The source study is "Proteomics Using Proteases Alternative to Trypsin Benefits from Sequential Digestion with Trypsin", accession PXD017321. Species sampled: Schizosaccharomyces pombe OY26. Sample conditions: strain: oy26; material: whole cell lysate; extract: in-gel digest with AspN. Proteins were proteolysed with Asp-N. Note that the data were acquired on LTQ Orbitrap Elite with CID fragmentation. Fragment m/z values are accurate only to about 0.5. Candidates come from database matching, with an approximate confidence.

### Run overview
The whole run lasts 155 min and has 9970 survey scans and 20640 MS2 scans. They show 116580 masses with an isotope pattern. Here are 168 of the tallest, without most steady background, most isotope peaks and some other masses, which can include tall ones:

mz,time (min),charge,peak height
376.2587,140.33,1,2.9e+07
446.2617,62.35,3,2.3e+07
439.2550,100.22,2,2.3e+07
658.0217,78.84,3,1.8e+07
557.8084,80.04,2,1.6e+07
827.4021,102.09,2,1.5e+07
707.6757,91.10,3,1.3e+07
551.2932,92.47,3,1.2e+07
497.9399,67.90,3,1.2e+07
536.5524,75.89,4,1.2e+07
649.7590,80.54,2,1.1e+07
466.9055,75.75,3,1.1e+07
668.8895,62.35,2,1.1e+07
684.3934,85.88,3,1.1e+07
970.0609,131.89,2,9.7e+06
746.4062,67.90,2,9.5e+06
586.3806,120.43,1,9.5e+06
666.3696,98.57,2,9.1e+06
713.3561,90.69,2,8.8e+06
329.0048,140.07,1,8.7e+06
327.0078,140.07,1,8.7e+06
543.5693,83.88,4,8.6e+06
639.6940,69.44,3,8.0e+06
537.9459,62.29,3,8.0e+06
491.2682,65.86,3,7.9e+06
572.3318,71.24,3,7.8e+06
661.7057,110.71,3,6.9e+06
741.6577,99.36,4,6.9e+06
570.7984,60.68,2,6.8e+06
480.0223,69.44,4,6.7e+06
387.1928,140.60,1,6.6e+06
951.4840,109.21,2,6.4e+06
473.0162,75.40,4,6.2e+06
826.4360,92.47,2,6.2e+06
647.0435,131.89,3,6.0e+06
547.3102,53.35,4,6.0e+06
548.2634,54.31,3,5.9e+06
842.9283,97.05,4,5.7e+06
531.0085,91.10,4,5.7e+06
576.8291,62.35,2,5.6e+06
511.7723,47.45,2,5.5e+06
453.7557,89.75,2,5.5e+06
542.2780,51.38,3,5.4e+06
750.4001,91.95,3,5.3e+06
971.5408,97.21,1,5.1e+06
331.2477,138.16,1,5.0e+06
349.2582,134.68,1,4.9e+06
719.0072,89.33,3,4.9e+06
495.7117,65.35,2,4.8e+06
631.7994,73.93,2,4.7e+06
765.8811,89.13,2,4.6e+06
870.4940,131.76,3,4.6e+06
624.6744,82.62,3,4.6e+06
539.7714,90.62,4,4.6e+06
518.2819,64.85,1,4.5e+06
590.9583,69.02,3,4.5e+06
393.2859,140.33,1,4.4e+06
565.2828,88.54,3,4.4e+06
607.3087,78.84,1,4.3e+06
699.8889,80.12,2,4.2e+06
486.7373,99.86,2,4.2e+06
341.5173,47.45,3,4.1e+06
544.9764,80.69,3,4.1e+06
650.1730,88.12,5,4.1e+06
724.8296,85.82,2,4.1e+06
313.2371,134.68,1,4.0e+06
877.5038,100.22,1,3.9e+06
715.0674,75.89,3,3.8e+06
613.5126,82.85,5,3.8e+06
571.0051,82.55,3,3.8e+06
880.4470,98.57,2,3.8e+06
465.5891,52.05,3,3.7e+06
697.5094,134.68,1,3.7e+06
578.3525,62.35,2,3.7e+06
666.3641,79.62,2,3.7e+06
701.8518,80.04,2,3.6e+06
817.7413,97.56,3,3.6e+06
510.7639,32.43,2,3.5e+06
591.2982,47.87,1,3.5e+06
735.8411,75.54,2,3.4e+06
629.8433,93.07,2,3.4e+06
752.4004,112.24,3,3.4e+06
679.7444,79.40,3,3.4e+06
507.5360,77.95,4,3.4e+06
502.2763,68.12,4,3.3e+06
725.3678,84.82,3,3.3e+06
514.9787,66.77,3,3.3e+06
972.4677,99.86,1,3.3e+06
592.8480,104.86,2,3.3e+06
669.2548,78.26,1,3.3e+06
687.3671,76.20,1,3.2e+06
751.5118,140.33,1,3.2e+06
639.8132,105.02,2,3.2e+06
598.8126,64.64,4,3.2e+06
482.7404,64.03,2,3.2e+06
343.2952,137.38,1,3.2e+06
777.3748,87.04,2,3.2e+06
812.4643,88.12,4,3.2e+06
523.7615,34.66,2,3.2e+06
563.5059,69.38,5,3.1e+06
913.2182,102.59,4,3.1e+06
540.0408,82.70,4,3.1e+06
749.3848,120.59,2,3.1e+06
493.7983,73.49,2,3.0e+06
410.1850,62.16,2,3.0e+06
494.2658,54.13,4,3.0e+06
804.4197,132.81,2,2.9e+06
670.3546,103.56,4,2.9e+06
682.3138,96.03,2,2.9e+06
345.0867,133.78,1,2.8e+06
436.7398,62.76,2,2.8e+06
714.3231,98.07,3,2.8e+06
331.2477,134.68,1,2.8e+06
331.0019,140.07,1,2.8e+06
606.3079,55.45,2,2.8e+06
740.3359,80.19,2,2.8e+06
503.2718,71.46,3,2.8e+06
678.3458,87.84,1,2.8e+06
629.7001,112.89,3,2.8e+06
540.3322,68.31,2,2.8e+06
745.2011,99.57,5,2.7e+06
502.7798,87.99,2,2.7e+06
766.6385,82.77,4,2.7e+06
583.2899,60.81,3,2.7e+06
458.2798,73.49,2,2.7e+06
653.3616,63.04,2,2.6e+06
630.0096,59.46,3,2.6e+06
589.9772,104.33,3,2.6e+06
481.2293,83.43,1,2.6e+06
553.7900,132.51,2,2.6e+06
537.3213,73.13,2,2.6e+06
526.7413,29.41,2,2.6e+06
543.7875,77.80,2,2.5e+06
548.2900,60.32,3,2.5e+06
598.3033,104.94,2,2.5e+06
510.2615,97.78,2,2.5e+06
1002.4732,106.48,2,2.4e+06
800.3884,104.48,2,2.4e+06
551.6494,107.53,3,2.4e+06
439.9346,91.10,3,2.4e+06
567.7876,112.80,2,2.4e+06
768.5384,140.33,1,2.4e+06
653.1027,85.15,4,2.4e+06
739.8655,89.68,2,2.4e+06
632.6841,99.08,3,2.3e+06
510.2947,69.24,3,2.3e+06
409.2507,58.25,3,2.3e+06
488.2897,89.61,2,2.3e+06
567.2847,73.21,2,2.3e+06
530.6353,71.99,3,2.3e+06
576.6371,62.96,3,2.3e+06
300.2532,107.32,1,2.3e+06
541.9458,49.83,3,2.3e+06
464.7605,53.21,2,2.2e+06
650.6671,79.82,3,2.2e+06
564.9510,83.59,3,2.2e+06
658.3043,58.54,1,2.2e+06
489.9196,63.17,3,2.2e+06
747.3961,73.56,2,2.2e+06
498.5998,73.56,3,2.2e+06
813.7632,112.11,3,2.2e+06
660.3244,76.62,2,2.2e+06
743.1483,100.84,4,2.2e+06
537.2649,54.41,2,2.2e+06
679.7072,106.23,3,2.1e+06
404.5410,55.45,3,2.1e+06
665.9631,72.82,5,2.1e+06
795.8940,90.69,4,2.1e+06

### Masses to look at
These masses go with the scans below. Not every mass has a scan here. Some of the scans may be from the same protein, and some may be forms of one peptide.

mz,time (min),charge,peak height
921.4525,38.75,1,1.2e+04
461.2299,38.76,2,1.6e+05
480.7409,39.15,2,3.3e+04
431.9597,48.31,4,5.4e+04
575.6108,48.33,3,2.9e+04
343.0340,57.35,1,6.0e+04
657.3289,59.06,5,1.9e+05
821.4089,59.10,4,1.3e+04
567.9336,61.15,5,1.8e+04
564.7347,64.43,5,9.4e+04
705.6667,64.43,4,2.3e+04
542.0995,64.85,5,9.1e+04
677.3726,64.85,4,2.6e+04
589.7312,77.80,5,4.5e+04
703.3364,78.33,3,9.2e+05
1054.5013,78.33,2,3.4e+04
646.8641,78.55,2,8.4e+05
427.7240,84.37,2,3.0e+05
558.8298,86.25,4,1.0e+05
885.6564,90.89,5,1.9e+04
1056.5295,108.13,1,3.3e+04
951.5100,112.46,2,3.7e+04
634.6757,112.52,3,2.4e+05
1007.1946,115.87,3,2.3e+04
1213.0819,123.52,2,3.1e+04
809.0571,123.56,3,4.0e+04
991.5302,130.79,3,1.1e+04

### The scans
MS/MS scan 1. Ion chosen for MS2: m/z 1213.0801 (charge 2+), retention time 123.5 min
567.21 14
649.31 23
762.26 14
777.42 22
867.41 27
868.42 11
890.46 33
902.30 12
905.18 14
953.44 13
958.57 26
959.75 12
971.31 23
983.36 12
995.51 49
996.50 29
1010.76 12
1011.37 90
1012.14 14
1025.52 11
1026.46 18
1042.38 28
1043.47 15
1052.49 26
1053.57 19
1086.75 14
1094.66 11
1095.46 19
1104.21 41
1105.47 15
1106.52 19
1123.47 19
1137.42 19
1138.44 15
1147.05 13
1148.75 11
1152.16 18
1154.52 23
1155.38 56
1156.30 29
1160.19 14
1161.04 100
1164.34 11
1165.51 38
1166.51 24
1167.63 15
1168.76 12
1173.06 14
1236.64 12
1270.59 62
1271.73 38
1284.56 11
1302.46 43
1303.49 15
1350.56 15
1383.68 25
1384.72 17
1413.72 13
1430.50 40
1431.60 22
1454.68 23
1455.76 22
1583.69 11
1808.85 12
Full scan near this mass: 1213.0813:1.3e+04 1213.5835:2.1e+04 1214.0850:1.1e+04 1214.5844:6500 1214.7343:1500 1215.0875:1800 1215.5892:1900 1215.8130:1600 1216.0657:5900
Annotation: y7 at 867.41 | y8 +K at 995.51 | y9 +Q at 1123.47 | y10 +F at 1270.59 | y11 +L at 1383.68 | y12 +A at 1454.68 | y13 +E at 1583.69 | y16 +GPA at 1808.85 | y16^2 at 905.18 | y18^2 +PD at 1011.37 | b10 at 971.31 | b11 +A at 1042.38 | b12 +L at 1155.38 | b13 +F at 1302.46 | b14 +Q at 1430.50 | b18^2 at 983.36 | b20^2 +QL at 1104.21 | y9-NH3 at 1106.52 | b12-H2O at 1137.42 | y7 isotope at 868.42 | y8 isotope at 996.50 | b11 isotope at 1043.47 | b12-H2O isotope at 1138.44 | b12 isotope at 1156.30 | y10 isotope at 1271.73 | b13 isotope at 1303.49 | y11 isotope at 1384.72 | b14 isotope at 1431.60 | y12 isotope at 1455.76
Peptide candidates: {"DSSDPDGPAEALFQKPYFQLLS": "firm, 99%"}

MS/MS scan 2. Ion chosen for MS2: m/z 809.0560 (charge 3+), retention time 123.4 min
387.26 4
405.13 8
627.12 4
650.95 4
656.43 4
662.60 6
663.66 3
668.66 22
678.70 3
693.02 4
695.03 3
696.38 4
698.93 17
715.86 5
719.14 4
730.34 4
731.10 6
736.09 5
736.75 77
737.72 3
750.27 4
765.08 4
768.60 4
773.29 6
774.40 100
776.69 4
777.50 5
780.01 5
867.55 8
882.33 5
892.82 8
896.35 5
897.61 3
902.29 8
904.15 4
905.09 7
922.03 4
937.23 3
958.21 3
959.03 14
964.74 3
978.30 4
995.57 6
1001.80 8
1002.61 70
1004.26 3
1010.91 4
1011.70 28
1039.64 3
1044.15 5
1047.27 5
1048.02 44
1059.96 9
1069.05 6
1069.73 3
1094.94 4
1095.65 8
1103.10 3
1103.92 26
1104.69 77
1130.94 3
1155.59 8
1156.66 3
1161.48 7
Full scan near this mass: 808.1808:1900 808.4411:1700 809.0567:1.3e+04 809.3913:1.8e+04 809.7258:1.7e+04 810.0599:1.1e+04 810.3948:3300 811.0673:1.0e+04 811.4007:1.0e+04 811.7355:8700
The same neutral mass as scan 1, at another charge and at about the same time. Shared peaks include that scan's y7, y8 and y16^2.
Annotation: y7 at 867.55 | y8 +K at 995.57 | y16^2 at 905.09 | b4 at 405.13 | b15^2 at 780.01 | y19-H2O^2 or y19-NH3^2 at 1059.96 | b20^2 or y20-NH3^2 at 1103.92
Peptide candidates: {"DSSDPDGPAEALFQKPYFQLLS": "good, 90%"}

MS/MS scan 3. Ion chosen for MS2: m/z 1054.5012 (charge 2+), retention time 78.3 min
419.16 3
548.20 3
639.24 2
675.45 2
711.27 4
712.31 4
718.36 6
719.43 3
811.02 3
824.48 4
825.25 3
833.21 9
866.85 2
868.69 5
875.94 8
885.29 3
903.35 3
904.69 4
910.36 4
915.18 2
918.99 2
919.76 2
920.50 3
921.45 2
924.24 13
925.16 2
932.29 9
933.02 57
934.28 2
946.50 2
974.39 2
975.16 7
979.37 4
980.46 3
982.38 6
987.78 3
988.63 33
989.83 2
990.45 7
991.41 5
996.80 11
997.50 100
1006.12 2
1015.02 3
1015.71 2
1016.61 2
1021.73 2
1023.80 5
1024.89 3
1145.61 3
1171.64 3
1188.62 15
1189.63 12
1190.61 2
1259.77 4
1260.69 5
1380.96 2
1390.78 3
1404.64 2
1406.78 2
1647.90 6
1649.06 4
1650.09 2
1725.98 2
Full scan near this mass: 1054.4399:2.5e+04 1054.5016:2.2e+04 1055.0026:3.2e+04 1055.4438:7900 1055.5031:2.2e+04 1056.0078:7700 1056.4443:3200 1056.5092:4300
Annotation: y7 at 718.36 | y9 +FR at 1021.73 | y16^2 at 833.21 | y19^2 +GAA at 932.29 | y20^2 +E at 996.80 | b10 at 903.35 | b14 at 1390.78 | y11-NH3 at 1188.62 | y12-NH3 at 1259.77 | y13-NH3 at 1406.78 | y16-NH3 at 1647.90 | b10-H2O at 885.29 | b11-H2O at 982.38 | y7 isotope at 719.43 | y11-NH3 isotope at 1189.63 | y16-NH3 isotope at 1649.06
Peptide candidates: {"DEGAAPSGFAPSFRGGFGRPQ": "firm, 99%"}

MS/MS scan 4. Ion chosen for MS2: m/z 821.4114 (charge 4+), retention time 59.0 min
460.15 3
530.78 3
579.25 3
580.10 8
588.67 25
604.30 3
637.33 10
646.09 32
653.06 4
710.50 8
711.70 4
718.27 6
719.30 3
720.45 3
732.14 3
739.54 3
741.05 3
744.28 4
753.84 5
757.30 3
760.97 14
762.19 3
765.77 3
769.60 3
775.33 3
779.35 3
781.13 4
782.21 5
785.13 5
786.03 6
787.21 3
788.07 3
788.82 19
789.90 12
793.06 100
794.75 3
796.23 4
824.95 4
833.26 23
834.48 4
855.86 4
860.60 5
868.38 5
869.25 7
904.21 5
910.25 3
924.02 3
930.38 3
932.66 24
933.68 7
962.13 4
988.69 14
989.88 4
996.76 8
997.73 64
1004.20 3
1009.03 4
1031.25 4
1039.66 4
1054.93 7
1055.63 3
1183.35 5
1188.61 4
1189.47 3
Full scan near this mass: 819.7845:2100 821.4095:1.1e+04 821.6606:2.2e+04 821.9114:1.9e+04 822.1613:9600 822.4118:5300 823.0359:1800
Compared with scan 3, this peptide measures about 1174.63 Da heavier. Recurring here: scan 3's y7, y16^2, y19^2 and y20^2.
Annotation: y5 at 604.30 | y7 +GG at 718.27 | y16^2 at 833.26 | y19^2 +GAA at 932.66 | y20^2 +E at 996.76 | y23^3 +KKD at 788.82 | b10^2 at 588.67 | b11^2 +D at 646.09
Peptide candidates: {"DAGYRRAEKKDEGAAPSGFAPSFRGGFGRPQ": "firm, 99%"}

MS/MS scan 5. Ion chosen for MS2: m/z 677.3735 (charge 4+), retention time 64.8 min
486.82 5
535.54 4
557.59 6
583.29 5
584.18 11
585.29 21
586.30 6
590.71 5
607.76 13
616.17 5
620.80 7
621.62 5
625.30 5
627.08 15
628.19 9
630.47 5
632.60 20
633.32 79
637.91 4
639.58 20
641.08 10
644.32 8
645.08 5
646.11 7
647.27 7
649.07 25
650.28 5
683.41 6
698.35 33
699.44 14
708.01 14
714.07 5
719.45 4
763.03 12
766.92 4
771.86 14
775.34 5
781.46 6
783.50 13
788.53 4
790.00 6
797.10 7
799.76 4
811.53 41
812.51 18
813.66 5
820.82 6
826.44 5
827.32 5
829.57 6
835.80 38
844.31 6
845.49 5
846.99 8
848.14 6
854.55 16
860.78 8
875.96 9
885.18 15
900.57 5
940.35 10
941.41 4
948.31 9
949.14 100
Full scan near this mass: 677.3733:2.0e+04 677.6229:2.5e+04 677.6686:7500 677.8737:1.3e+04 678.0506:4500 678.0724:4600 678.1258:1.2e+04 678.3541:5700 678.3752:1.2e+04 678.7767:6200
Annotation: y7 at 844.31 | y13^2 at 771.86 | y14^2 +K at 835.80 | b5 at 585.29 | b6 +L at 698.35 | b7 +I at 811.53 | a7 or b20-H2O^3 at 783.50 | b5 isotope at 586.30 | b6 isotope at 699.44 | b7 isotope at 812.51
Peptide candidates: {"DRLAELIPEKQAEIKKFRAEHGQ": "firm, 99%"}

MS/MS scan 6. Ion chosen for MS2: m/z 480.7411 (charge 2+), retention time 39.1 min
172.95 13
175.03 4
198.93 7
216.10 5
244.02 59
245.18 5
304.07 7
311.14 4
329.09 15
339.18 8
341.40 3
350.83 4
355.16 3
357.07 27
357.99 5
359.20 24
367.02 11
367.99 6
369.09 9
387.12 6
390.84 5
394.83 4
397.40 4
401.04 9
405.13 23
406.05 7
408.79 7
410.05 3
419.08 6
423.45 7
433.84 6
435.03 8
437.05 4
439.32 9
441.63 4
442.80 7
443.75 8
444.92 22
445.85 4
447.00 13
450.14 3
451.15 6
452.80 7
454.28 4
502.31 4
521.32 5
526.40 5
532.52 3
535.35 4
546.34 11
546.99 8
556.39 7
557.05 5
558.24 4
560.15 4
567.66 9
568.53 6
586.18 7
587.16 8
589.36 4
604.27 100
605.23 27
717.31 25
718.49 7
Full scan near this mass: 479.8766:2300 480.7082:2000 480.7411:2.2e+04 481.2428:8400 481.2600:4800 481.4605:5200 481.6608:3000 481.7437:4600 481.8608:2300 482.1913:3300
Annotation: y1 +R at 175.03 | y2 +E at 304.07 | y3 +T at 405.13 | y5 +QA at 604.27 | y6 +I at 717.31 | y6^2 at 359.20 | b2 +DG at 172.95 | b3 +A at 244.02 | b4 +I at 357.07 | y3-H2O at 387.12 | y5-H2O at 586.18 | b4-H2O at 339.18 | a3 at 216.10 | a4 at 329.09 | b4 isotope at 357.99 | y3 isotope at 406.05 | y5 isotope at 605.23 | y6 isotope at 718.49
Peptide candidates: {"DGAIQATER": "firm, 99%"}

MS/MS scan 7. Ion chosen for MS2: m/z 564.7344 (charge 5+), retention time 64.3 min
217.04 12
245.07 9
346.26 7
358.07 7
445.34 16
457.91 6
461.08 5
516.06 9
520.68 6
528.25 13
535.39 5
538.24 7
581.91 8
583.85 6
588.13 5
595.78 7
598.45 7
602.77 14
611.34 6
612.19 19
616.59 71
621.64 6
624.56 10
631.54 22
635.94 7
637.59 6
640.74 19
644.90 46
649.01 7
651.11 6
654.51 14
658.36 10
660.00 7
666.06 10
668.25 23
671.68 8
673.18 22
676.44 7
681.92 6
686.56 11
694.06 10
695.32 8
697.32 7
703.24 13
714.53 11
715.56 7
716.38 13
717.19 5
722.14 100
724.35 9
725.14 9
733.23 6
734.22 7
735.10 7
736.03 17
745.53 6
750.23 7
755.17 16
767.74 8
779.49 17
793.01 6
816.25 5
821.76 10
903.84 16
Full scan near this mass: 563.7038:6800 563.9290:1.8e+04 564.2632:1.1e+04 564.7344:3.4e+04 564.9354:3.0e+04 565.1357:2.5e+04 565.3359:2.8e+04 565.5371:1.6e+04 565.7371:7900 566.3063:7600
Annotation: y3 +AKK at 346.26 | y4 +V at 445.34 | y7 +GVL at 714.53 | y22^3 at 821.76 | b2 +ML at 245.07 | b12^2 at 716.38 | b19^3 at 722.14 | a2 at 217.04 | y7 isotope at 715.56
Peptide candidates: {"MLIPKENRKAIHQALFSQGVLVAKK": "firm, 99%"}

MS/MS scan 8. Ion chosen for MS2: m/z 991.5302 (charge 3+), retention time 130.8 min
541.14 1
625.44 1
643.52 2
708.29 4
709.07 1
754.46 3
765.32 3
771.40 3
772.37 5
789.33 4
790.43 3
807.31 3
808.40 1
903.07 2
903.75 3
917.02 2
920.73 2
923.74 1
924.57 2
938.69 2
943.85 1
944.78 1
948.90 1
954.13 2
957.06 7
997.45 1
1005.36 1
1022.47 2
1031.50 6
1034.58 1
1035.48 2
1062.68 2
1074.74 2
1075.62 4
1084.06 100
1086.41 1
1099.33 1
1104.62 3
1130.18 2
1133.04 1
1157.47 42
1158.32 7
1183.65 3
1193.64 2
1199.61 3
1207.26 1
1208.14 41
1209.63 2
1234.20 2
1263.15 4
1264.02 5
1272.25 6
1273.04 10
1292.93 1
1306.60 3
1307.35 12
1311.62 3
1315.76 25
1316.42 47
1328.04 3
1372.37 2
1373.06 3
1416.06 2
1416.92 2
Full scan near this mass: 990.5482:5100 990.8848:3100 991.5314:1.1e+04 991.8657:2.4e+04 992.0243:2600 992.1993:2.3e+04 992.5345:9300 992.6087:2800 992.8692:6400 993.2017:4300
Annotation: y15^2 at 903.07 | y18^2 +PYT at 1084.06 | y19^2 +F at 1157.47 | y20^2 +T at 1208.14 | y21^2 +E at 1272.25 | y22^2 +S at 1315.76 | b7 at 807.31 | b7-H2O at 789.33 | b7 isotope at 808.40
Peptide candidates: {"DNISETFPYTYILPQNLLRKFVTIS": "good, 90%"}

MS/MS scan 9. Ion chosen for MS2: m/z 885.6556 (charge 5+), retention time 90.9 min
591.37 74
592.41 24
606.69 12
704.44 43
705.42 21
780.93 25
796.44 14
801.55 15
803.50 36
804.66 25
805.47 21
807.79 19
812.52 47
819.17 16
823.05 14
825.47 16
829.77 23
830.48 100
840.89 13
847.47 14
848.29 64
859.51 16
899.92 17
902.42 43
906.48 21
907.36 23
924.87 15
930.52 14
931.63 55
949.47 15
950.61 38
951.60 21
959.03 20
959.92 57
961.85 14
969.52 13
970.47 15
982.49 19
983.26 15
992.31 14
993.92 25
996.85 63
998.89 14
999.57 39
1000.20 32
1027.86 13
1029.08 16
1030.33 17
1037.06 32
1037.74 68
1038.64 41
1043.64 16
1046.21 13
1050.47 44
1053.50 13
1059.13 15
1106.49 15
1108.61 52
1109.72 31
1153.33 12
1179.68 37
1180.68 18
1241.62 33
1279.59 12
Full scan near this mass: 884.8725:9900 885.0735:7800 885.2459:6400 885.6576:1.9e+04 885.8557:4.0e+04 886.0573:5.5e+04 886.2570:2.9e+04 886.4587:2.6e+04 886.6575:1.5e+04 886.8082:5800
Annotation: y5 at 591.37 | y6 +L at 704.44 | y7 +V at 803.50 | y8 +F at 950.61 | y9 +S at 1037.74 | y10 +A at 1108.61 | y11 +A at 1179.68 | y18^2 at 1043.64 | y25^3 at 996.85 | b16^2 at 969.52 | b25^3 at 1037.06 | y5 isotope at 592.41 | y6 isotope at 705.42 | y8 isotope at 951.60 | y9 isotope at 1038.64 | y10 isotope at 1109.72 | y11 isotope at 1180.68
Peptide candidates: {"DLSKPLRKWSPEEENKLC[Carbamidomethyl]KYYNSEIHAASFVLPTFAR": "good, 90%"}

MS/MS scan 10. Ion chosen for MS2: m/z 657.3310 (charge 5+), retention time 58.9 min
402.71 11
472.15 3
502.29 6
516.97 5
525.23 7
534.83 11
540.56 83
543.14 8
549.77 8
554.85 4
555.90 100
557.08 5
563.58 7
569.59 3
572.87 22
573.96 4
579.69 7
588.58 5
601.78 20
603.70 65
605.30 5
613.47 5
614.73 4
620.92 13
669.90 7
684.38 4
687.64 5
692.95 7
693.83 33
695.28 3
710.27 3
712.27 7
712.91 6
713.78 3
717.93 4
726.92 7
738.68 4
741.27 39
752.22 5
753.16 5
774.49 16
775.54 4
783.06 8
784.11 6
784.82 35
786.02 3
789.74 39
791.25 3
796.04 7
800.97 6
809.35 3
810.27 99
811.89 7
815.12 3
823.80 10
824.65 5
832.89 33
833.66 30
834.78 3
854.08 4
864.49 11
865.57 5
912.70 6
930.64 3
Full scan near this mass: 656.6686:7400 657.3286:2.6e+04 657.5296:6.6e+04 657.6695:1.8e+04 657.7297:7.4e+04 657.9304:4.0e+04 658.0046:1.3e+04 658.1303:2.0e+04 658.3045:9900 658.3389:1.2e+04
Annotation: y15^2 at 784.82 | y16^2 +P at 832.89 | y16^3 at 555.90 | b14^2 at 774.49 | b15^2 +A at 810.27 | b15^3 at 540.56 | b16^3 +P at 572.87 | b17^3 +S at 601.78 | b18^3 +G at 620.92
Peptide candidates: {"DAGYRRAEKKDEGAAPSGFAPSFRGGFGRPQ": "good, 90%"}

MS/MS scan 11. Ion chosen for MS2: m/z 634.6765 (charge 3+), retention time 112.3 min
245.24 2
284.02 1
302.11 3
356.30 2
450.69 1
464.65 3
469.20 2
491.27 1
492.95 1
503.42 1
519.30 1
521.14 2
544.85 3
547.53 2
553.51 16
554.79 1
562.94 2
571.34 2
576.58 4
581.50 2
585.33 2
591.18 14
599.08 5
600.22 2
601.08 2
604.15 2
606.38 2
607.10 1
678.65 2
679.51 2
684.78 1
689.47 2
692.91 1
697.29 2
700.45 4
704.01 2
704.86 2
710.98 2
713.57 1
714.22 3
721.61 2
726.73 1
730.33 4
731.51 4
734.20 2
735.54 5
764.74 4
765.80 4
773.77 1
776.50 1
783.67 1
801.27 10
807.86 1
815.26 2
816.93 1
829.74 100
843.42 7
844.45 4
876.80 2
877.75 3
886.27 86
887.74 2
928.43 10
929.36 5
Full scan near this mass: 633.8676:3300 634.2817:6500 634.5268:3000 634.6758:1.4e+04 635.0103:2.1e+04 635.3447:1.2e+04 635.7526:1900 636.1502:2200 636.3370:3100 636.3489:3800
Annotation: y14^2 at 801.27 | b2 +DW at 302.11 | b7 at 815.26 | b8 +L at 928.43 | b8^2 at 464.65 | b12^2 at 700.45 | b14^2 +EE at 829.74 | b14^3 at 553.51 | b15^2 +L at 886.27 | b15^3 at 591.18 | y6-H2O at 731.51 | b8 isotope at 929.36
Peptide candidates: {"DWAARSQLPKFVEELI": "firm, 99%"}

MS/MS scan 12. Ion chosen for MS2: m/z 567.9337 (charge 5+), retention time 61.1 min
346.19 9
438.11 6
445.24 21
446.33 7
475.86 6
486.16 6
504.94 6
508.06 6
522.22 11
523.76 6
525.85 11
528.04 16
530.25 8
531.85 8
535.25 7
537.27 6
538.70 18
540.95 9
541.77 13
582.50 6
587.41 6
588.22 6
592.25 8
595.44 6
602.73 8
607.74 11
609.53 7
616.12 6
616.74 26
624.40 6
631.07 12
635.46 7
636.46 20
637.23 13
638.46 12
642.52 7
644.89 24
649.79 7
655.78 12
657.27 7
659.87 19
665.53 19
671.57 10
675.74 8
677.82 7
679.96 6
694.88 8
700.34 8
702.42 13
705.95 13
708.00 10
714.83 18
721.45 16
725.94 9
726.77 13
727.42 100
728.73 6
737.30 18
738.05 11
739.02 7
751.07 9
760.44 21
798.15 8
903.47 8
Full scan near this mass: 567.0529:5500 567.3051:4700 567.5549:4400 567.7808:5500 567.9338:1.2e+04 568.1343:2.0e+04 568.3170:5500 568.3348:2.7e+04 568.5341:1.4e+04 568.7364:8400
Annotation: y4 at 445.24 | y12^2 at 631.07 | y13^2 +Q at 694.88 | b19^3 at 727.42 | y3 or a3 at 346.19 | b17^3 or y18^3 at 665.53 | y4 isotope at 446.33
Peptide candidates: {"M[Oxidation]LIPKENRKAIHQALFSQGVLVAKK": "firm, 99%"}

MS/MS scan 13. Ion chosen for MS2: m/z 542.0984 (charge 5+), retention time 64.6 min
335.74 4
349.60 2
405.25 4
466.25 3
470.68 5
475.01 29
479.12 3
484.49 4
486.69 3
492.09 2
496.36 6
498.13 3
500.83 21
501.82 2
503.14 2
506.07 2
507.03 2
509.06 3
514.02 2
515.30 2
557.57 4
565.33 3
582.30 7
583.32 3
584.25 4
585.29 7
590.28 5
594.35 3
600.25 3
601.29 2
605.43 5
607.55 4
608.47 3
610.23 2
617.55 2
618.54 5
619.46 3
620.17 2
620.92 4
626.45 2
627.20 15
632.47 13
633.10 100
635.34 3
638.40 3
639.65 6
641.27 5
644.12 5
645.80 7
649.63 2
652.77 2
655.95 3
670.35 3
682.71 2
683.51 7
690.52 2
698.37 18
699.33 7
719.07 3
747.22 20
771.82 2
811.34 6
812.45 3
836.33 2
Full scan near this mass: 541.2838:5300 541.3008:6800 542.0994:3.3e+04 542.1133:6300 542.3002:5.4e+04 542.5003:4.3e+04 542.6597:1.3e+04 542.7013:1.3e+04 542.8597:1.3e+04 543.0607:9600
Annotation: y16^3 at 633.10 | b5 at 585.29 | b6 +L at 698.37 | b13^2 at 747.22 | b6 isotope at 699.33
Peptide candidates: {"DRLAELIPEKQAEIKKFRAEHGQ": "firm, 99%"}

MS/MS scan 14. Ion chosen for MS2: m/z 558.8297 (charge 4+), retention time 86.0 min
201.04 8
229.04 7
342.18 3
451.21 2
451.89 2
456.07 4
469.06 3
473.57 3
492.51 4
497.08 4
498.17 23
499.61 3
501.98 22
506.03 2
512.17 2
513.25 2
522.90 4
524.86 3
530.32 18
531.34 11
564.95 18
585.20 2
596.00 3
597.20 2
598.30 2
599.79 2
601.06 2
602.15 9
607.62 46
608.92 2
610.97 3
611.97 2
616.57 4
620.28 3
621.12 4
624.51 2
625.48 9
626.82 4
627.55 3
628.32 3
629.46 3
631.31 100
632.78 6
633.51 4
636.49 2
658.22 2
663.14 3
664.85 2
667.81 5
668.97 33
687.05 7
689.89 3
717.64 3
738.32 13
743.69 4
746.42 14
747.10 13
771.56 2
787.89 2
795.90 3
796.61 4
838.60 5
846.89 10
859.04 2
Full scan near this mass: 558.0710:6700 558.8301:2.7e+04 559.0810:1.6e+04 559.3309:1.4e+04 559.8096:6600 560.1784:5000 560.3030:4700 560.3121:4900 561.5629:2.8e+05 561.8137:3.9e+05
Annotation: y3 +LYR at 451.21 | y12^2 at 746.42 | y12^3 at 498.17 | y13^2 +V at 795.90 | y14^2 +T at 846.89 | y15^3 +K at 607.62 | y16^3 +A at 631.31 | y17^3 +I at 668.97 | b2 +DL at 229.04 | b3 +I at 342.18 | a2 at 201.04 | y14^3 or y4 at 564.95
Peptide candidates: {"DLIAKTVPIAGRIYRNLYR": "firm, 99%"}

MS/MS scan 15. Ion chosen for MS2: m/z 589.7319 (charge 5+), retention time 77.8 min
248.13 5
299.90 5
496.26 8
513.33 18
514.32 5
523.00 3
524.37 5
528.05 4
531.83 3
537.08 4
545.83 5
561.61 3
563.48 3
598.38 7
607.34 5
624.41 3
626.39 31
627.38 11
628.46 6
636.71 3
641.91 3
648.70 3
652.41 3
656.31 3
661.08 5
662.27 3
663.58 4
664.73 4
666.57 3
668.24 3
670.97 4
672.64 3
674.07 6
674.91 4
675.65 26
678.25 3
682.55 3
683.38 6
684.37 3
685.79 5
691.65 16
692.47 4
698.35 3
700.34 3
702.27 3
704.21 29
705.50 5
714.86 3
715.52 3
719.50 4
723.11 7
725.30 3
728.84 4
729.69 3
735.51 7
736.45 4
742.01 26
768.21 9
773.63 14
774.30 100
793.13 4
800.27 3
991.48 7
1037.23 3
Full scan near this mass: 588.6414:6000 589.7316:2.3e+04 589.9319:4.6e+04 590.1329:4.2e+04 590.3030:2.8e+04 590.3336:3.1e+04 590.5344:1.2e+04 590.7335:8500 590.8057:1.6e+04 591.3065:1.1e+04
Annotation: y2 +TK at 248.13 | y5 +MVE at 607.34 | y6 +K at 735.51 | y18^3 at 704.21 | b5 at 513.33 | b6 +L at 626.39 | b5-NH3 at 496.26 | y20-NH3^3 or y20-H2O^3 at 768.21 | b5 isotope at 514.32 | b6 isotope at 627.38 | y6 isotope at 736.45
Peptide candidates: {"DRALGLPIERPKSFSTEALKKMVETK": "good, 90%"}

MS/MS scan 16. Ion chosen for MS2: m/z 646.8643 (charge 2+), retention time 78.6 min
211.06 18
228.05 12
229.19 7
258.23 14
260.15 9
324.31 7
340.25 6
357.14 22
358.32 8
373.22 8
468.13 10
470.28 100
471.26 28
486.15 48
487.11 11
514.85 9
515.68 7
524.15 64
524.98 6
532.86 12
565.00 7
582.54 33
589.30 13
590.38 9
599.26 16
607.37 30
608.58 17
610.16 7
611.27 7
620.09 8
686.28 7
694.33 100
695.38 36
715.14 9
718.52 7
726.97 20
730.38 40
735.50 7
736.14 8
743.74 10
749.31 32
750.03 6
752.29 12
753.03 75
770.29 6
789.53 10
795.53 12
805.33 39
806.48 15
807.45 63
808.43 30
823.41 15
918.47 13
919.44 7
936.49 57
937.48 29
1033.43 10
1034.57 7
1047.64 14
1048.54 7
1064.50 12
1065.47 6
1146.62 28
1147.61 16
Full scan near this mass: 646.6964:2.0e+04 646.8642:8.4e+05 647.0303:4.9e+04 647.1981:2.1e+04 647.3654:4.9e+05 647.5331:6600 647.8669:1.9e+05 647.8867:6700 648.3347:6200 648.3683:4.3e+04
Annotation: y2 +IK at 260.15 | y3 +L at 373.22 | y4 +P at 470.28 | y5 +H at 607.37 | y6 +S at 694.33 | y7 +L at 807.45 | y8 +E at 936.49 | y9 +Q at 1064.50 | y9^2 at 532.86 | y10^2 +V at 582.54 | b3 +[Acetyl]-SVQ at 357.14 | b4 +E at 486.15 | b5 +L at 599.26 | b6 +S at 686.28 | b7 +H at 823.41 | b9 +PL at 1033.43 | b10 +I at 1146.62 | y5-H2O at 589.30 | y8-H2O at 918.47 | b2-H2O at 211.06 | b3-NH3 at 340.25 | b4-H2O at 468.13 | b7-H2O at 805.33 | b3 isotope at 358.32 | y4 isotope at 471.26 | b4 isotope at 487.11 | y6 isotope at 695.38 | b7-H2O isotope at 806.48 | y7 isotope at 808.43 | y8 isotope at 937.48 | b9 isotope at 1034.57 | y9 isotope at 1065.47 | b10 isotope at 1147.61
Peptide candidates: {"[Acetyl]-SVQELSHPLIK": "firm, 99%"}

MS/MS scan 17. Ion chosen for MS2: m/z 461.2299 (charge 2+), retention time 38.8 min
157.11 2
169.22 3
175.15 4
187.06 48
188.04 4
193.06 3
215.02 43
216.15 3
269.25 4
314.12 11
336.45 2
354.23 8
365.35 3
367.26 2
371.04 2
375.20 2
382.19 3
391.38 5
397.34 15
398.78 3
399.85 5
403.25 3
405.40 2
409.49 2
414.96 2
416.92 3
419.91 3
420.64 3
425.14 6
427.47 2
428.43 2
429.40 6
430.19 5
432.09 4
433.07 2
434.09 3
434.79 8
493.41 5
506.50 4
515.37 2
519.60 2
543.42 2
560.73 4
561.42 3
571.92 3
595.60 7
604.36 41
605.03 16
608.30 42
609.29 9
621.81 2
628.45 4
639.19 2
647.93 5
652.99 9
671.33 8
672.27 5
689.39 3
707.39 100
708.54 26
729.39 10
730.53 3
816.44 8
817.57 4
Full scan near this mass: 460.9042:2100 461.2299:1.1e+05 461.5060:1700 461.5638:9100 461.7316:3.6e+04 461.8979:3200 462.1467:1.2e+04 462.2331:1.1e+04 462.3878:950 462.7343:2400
Annotation: y2 +SS at 193.06 | y6 at 608.30 | y7 +V at 707.39 | y7^2 at 354.23 | b2 +DV at 215.02 | b3 +V at 314.12 | b6 +DKA at 628.45 | b7 +T at 729.39 | b8 +S at 816.44 | y2-H2O at 175.15 | y7-H2O at 689.39 | a2 at 187.06 | y6 isotope at 609.29 | y7 isotope at 708.54 | b7 isotope at 730.53 | b8 isotope at 817.57
Peptide candidates: {"DVVDKATSS": "firm, 99%"}

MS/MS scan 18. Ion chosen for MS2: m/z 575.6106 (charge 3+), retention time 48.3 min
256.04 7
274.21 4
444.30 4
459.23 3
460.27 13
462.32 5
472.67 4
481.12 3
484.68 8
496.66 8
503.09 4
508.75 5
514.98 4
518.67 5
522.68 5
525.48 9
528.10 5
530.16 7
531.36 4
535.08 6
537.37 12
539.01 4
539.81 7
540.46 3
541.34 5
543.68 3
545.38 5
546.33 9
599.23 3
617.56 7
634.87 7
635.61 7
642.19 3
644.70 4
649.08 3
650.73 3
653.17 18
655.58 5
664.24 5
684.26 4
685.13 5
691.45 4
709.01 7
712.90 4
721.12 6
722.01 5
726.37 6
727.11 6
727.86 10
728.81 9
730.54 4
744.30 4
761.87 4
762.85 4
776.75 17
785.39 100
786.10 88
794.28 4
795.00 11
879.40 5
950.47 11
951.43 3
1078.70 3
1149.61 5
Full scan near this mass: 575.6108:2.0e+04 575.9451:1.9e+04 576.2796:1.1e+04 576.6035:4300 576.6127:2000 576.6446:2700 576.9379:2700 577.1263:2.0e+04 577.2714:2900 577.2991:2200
Annotation: y11^2 at 653.17 | y12^2 +F at 726.37 | y12^3 at 484.68 | y13^2 +A at 761.87 | y14^3 +S at 537.37 | b3 +DSA at 274.21 | b7 at 691.45 | b14^2 at 785.39 | b14-H2O^2 or b14-NH3^2 at 776.75
Peptide candidates: {"DSAFAKAYERGMNKH": "firm, 99%"}

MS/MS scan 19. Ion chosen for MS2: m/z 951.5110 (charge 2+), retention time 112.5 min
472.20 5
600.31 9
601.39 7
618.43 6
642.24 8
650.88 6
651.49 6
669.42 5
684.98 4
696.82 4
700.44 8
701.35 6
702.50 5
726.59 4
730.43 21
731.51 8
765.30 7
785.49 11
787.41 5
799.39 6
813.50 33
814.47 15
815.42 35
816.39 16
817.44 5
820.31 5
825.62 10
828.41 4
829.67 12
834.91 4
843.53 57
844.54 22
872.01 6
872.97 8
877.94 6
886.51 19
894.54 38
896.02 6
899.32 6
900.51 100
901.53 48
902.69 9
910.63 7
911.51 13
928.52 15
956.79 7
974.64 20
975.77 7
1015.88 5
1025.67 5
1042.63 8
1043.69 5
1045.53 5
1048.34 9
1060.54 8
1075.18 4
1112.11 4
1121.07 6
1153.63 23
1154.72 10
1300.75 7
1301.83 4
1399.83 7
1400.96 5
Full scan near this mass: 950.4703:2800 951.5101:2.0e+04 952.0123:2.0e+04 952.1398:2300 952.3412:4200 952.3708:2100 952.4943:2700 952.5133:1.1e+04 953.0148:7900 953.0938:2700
The same neutral mass as scan 11, in a different charge state and at about the same time. The peaks in common include scan 11's b7, b8 and b14^2.
Annotation: y8 at 974.64 | b5 at 600.31 | b7 +SQ at 815.42 | b8 +L at 928.52 | b9 +P at 1025.67 | b10 +K at 1153.63 | b11 +F at 1300.75 | b12 +V at 1399.83 | b14^2 +EE at 829.67 | b6-H2O at 669.42 | b8-H2O at 910.63 | b8-NH3 at 911.51 | a7 at 787.41 | a8 at 900.51 | b7 isotope at 816.39 | y8 isotope at 975.77 | b10 isotope at 1154.72 | b11 isotope at 1301.83 | b12 isotope at 1400.96
Peptide candidates: {"DWAARSQLPKFVEELI": "firm, 99%"}

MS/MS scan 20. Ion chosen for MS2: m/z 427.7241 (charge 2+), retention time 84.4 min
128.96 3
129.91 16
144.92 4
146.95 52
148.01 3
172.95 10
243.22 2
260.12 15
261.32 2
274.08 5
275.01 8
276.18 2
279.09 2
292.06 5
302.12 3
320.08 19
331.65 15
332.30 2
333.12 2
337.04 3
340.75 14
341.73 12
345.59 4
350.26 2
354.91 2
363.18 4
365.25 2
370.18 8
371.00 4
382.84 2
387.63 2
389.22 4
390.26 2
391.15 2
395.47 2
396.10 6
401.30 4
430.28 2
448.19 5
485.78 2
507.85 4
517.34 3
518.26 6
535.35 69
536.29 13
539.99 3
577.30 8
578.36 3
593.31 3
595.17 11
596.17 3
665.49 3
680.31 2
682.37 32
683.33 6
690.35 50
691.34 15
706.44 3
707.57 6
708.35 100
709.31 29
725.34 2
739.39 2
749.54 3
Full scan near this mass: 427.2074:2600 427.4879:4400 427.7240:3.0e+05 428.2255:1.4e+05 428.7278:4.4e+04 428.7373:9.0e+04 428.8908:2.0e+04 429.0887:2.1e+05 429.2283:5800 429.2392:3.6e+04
Annotation: y1 +Q at 146.95 | y2 +L at 260.12 | y4 +KF at 535.35 | y5 +F at 682.37 | y6^2 +G at 370.18 | b2 +DG at 172.95 | b3 +F at 320.08 | b4 +K at 448.19 | b5 +F at 595.17 | b6 +L at 708.35 | y3-H2O at 389.22 | y4-NH3 at 518.26 | b3-H2O at 302.12 | b5-H2O at 577.30 | b6-H2O at 690.35 | a3 at 292.06 | y4 isotope at 536.29 | b5 isotope at 596.17 | y5 isotope at 683.33 | b6 isotope at 709.31
Peptide candidates: {"DGFKFLQ": "firm, 99%"}

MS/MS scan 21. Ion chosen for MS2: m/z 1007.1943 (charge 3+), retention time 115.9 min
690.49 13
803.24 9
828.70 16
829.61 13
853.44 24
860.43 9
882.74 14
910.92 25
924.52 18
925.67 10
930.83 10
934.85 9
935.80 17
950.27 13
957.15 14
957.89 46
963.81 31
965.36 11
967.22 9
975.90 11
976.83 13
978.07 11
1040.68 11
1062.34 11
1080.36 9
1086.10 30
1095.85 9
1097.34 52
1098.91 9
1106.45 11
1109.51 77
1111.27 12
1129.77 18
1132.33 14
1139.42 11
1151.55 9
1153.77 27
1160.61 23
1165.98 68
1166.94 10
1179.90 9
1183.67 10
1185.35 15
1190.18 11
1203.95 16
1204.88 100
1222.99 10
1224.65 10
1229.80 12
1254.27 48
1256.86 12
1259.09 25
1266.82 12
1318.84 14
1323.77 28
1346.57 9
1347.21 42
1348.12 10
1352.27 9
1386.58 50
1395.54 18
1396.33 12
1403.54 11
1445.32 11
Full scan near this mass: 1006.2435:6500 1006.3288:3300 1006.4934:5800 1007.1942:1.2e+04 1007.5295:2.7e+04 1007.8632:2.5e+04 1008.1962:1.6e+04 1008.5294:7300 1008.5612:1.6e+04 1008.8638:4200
Annotation: y6 at 690.49 | y20^2 at 1097.34 | y21^2 +I at 1153.77 | b21^2 at 1109.51 | b22^2 +I at 1165.98 | b26^2 at 1395.54 | b27^3 +V at 963.81 | y7 or y22^3 at 803.24 | y25^2 or b12-NH3 at 1346.57 | y26^2 or b13-NH3 at 1403.54
Peptide candidates: {"DVIGEVTINQMYGGARGVRSLIWEGSVL": "good, 90%"}

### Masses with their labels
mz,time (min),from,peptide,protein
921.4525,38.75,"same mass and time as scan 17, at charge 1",DVVDKATSS,SPBC12C2.07c
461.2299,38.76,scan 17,DVVDKATSS,SPBC12C2.07c
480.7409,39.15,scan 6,DGAIQATER,SPBC12C2.07c
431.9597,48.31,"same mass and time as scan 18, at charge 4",DSAFAKAYERGMNKH,cit1
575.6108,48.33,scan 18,DSAFAKAYERGMNKH,cit1
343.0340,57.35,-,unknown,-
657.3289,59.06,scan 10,DAGYRRAEKKDEGAAPSGFAPSFRGGFGRPQ,rps1001
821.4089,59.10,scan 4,DAGYRRAEKKDEGAAPSGFAPSFRGGFGRPQ,rps1001
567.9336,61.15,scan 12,M[Oxidation]LIPKENRKAIHQALFSQGVLVAKK,rps1001
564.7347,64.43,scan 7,MLIPKENRKAIHQALFSQGVLVAKK,rps1001
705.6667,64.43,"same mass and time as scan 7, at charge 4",MLIPKENRKAIHQALFSQGVLVAKK,rps1001
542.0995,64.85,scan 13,DRLAELIPEKQAEIKKFRAEHGQ,cit1
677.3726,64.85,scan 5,DRLAELIPEKQAEIKKFRAEHGQ,cit1
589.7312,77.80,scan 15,DRALGLPIERPKSFSTEALKKMVETK,cit1
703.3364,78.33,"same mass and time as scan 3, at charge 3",DEGAAPSGFAPSFRGGFGRPQ,rps1001
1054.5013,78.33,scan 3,DEGAAPSGFAPSFRGGFGRPQ,rps1001
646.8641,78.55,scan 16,[Acetyl]-SVQELSHPLIK,SPBC12C2.07c
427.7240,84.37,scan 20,DGFKFLQ,SPBC12C2.07c
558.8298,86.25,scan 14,DLIAKTVPIAGRIYRNLYR,cit1
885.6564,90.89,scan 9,DLSKPLRKWSPEEENKLC[Carbamidomethyl]KYYNSEIHAASFVLPTFAR,SPBC12C2.07c
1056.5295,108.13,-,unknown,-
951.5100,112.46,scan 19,DWAARSQLPKFVEELI,cit1
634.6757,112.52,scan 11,DWAARSQLPKFVEELI,cit1
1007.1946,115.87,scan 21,DVIGEVTINQMYGGARGVRSLIWEGSVL,cit1
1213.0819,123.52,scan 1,DSSDPDGPAEALFQKPYFQLLS,SPBC12C2.07c
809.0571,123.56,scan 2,DSSDPDGPAEALFQKPYFQLLS,SPBC12C2.07c
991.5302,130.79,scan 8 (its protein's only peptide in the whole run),DNISETFPYTYILPQNLLRKFVTIS,spp42 (rests on one peptide)

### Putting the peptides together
- Scans 1, 2, 6, 9, 16, 17 and 20: 6 peptides of Spermidine synthase (SPBC12C2.07c, Q09741). These scans cover residues 2-12, 61-69, 150-156, 168-189 and 253-298 of its 298 residues.
- Scans 3, 4, 7, 10 and 12: 3 peptides of Small ribosomal subunit protein eS10A (rps1001, O14112). These scans cover residues 1-25 and 114-144 of its 144 residues.
- Scans 5, 11, 13, 14, 15, 18, 19 and 21: 6 peptides of Probable citrate synthase, mitochondrial (cit1, Q10306). These scans cover residues 54-104, 159-174, 197-211, 223-241 and 458-483 of its 483 residues.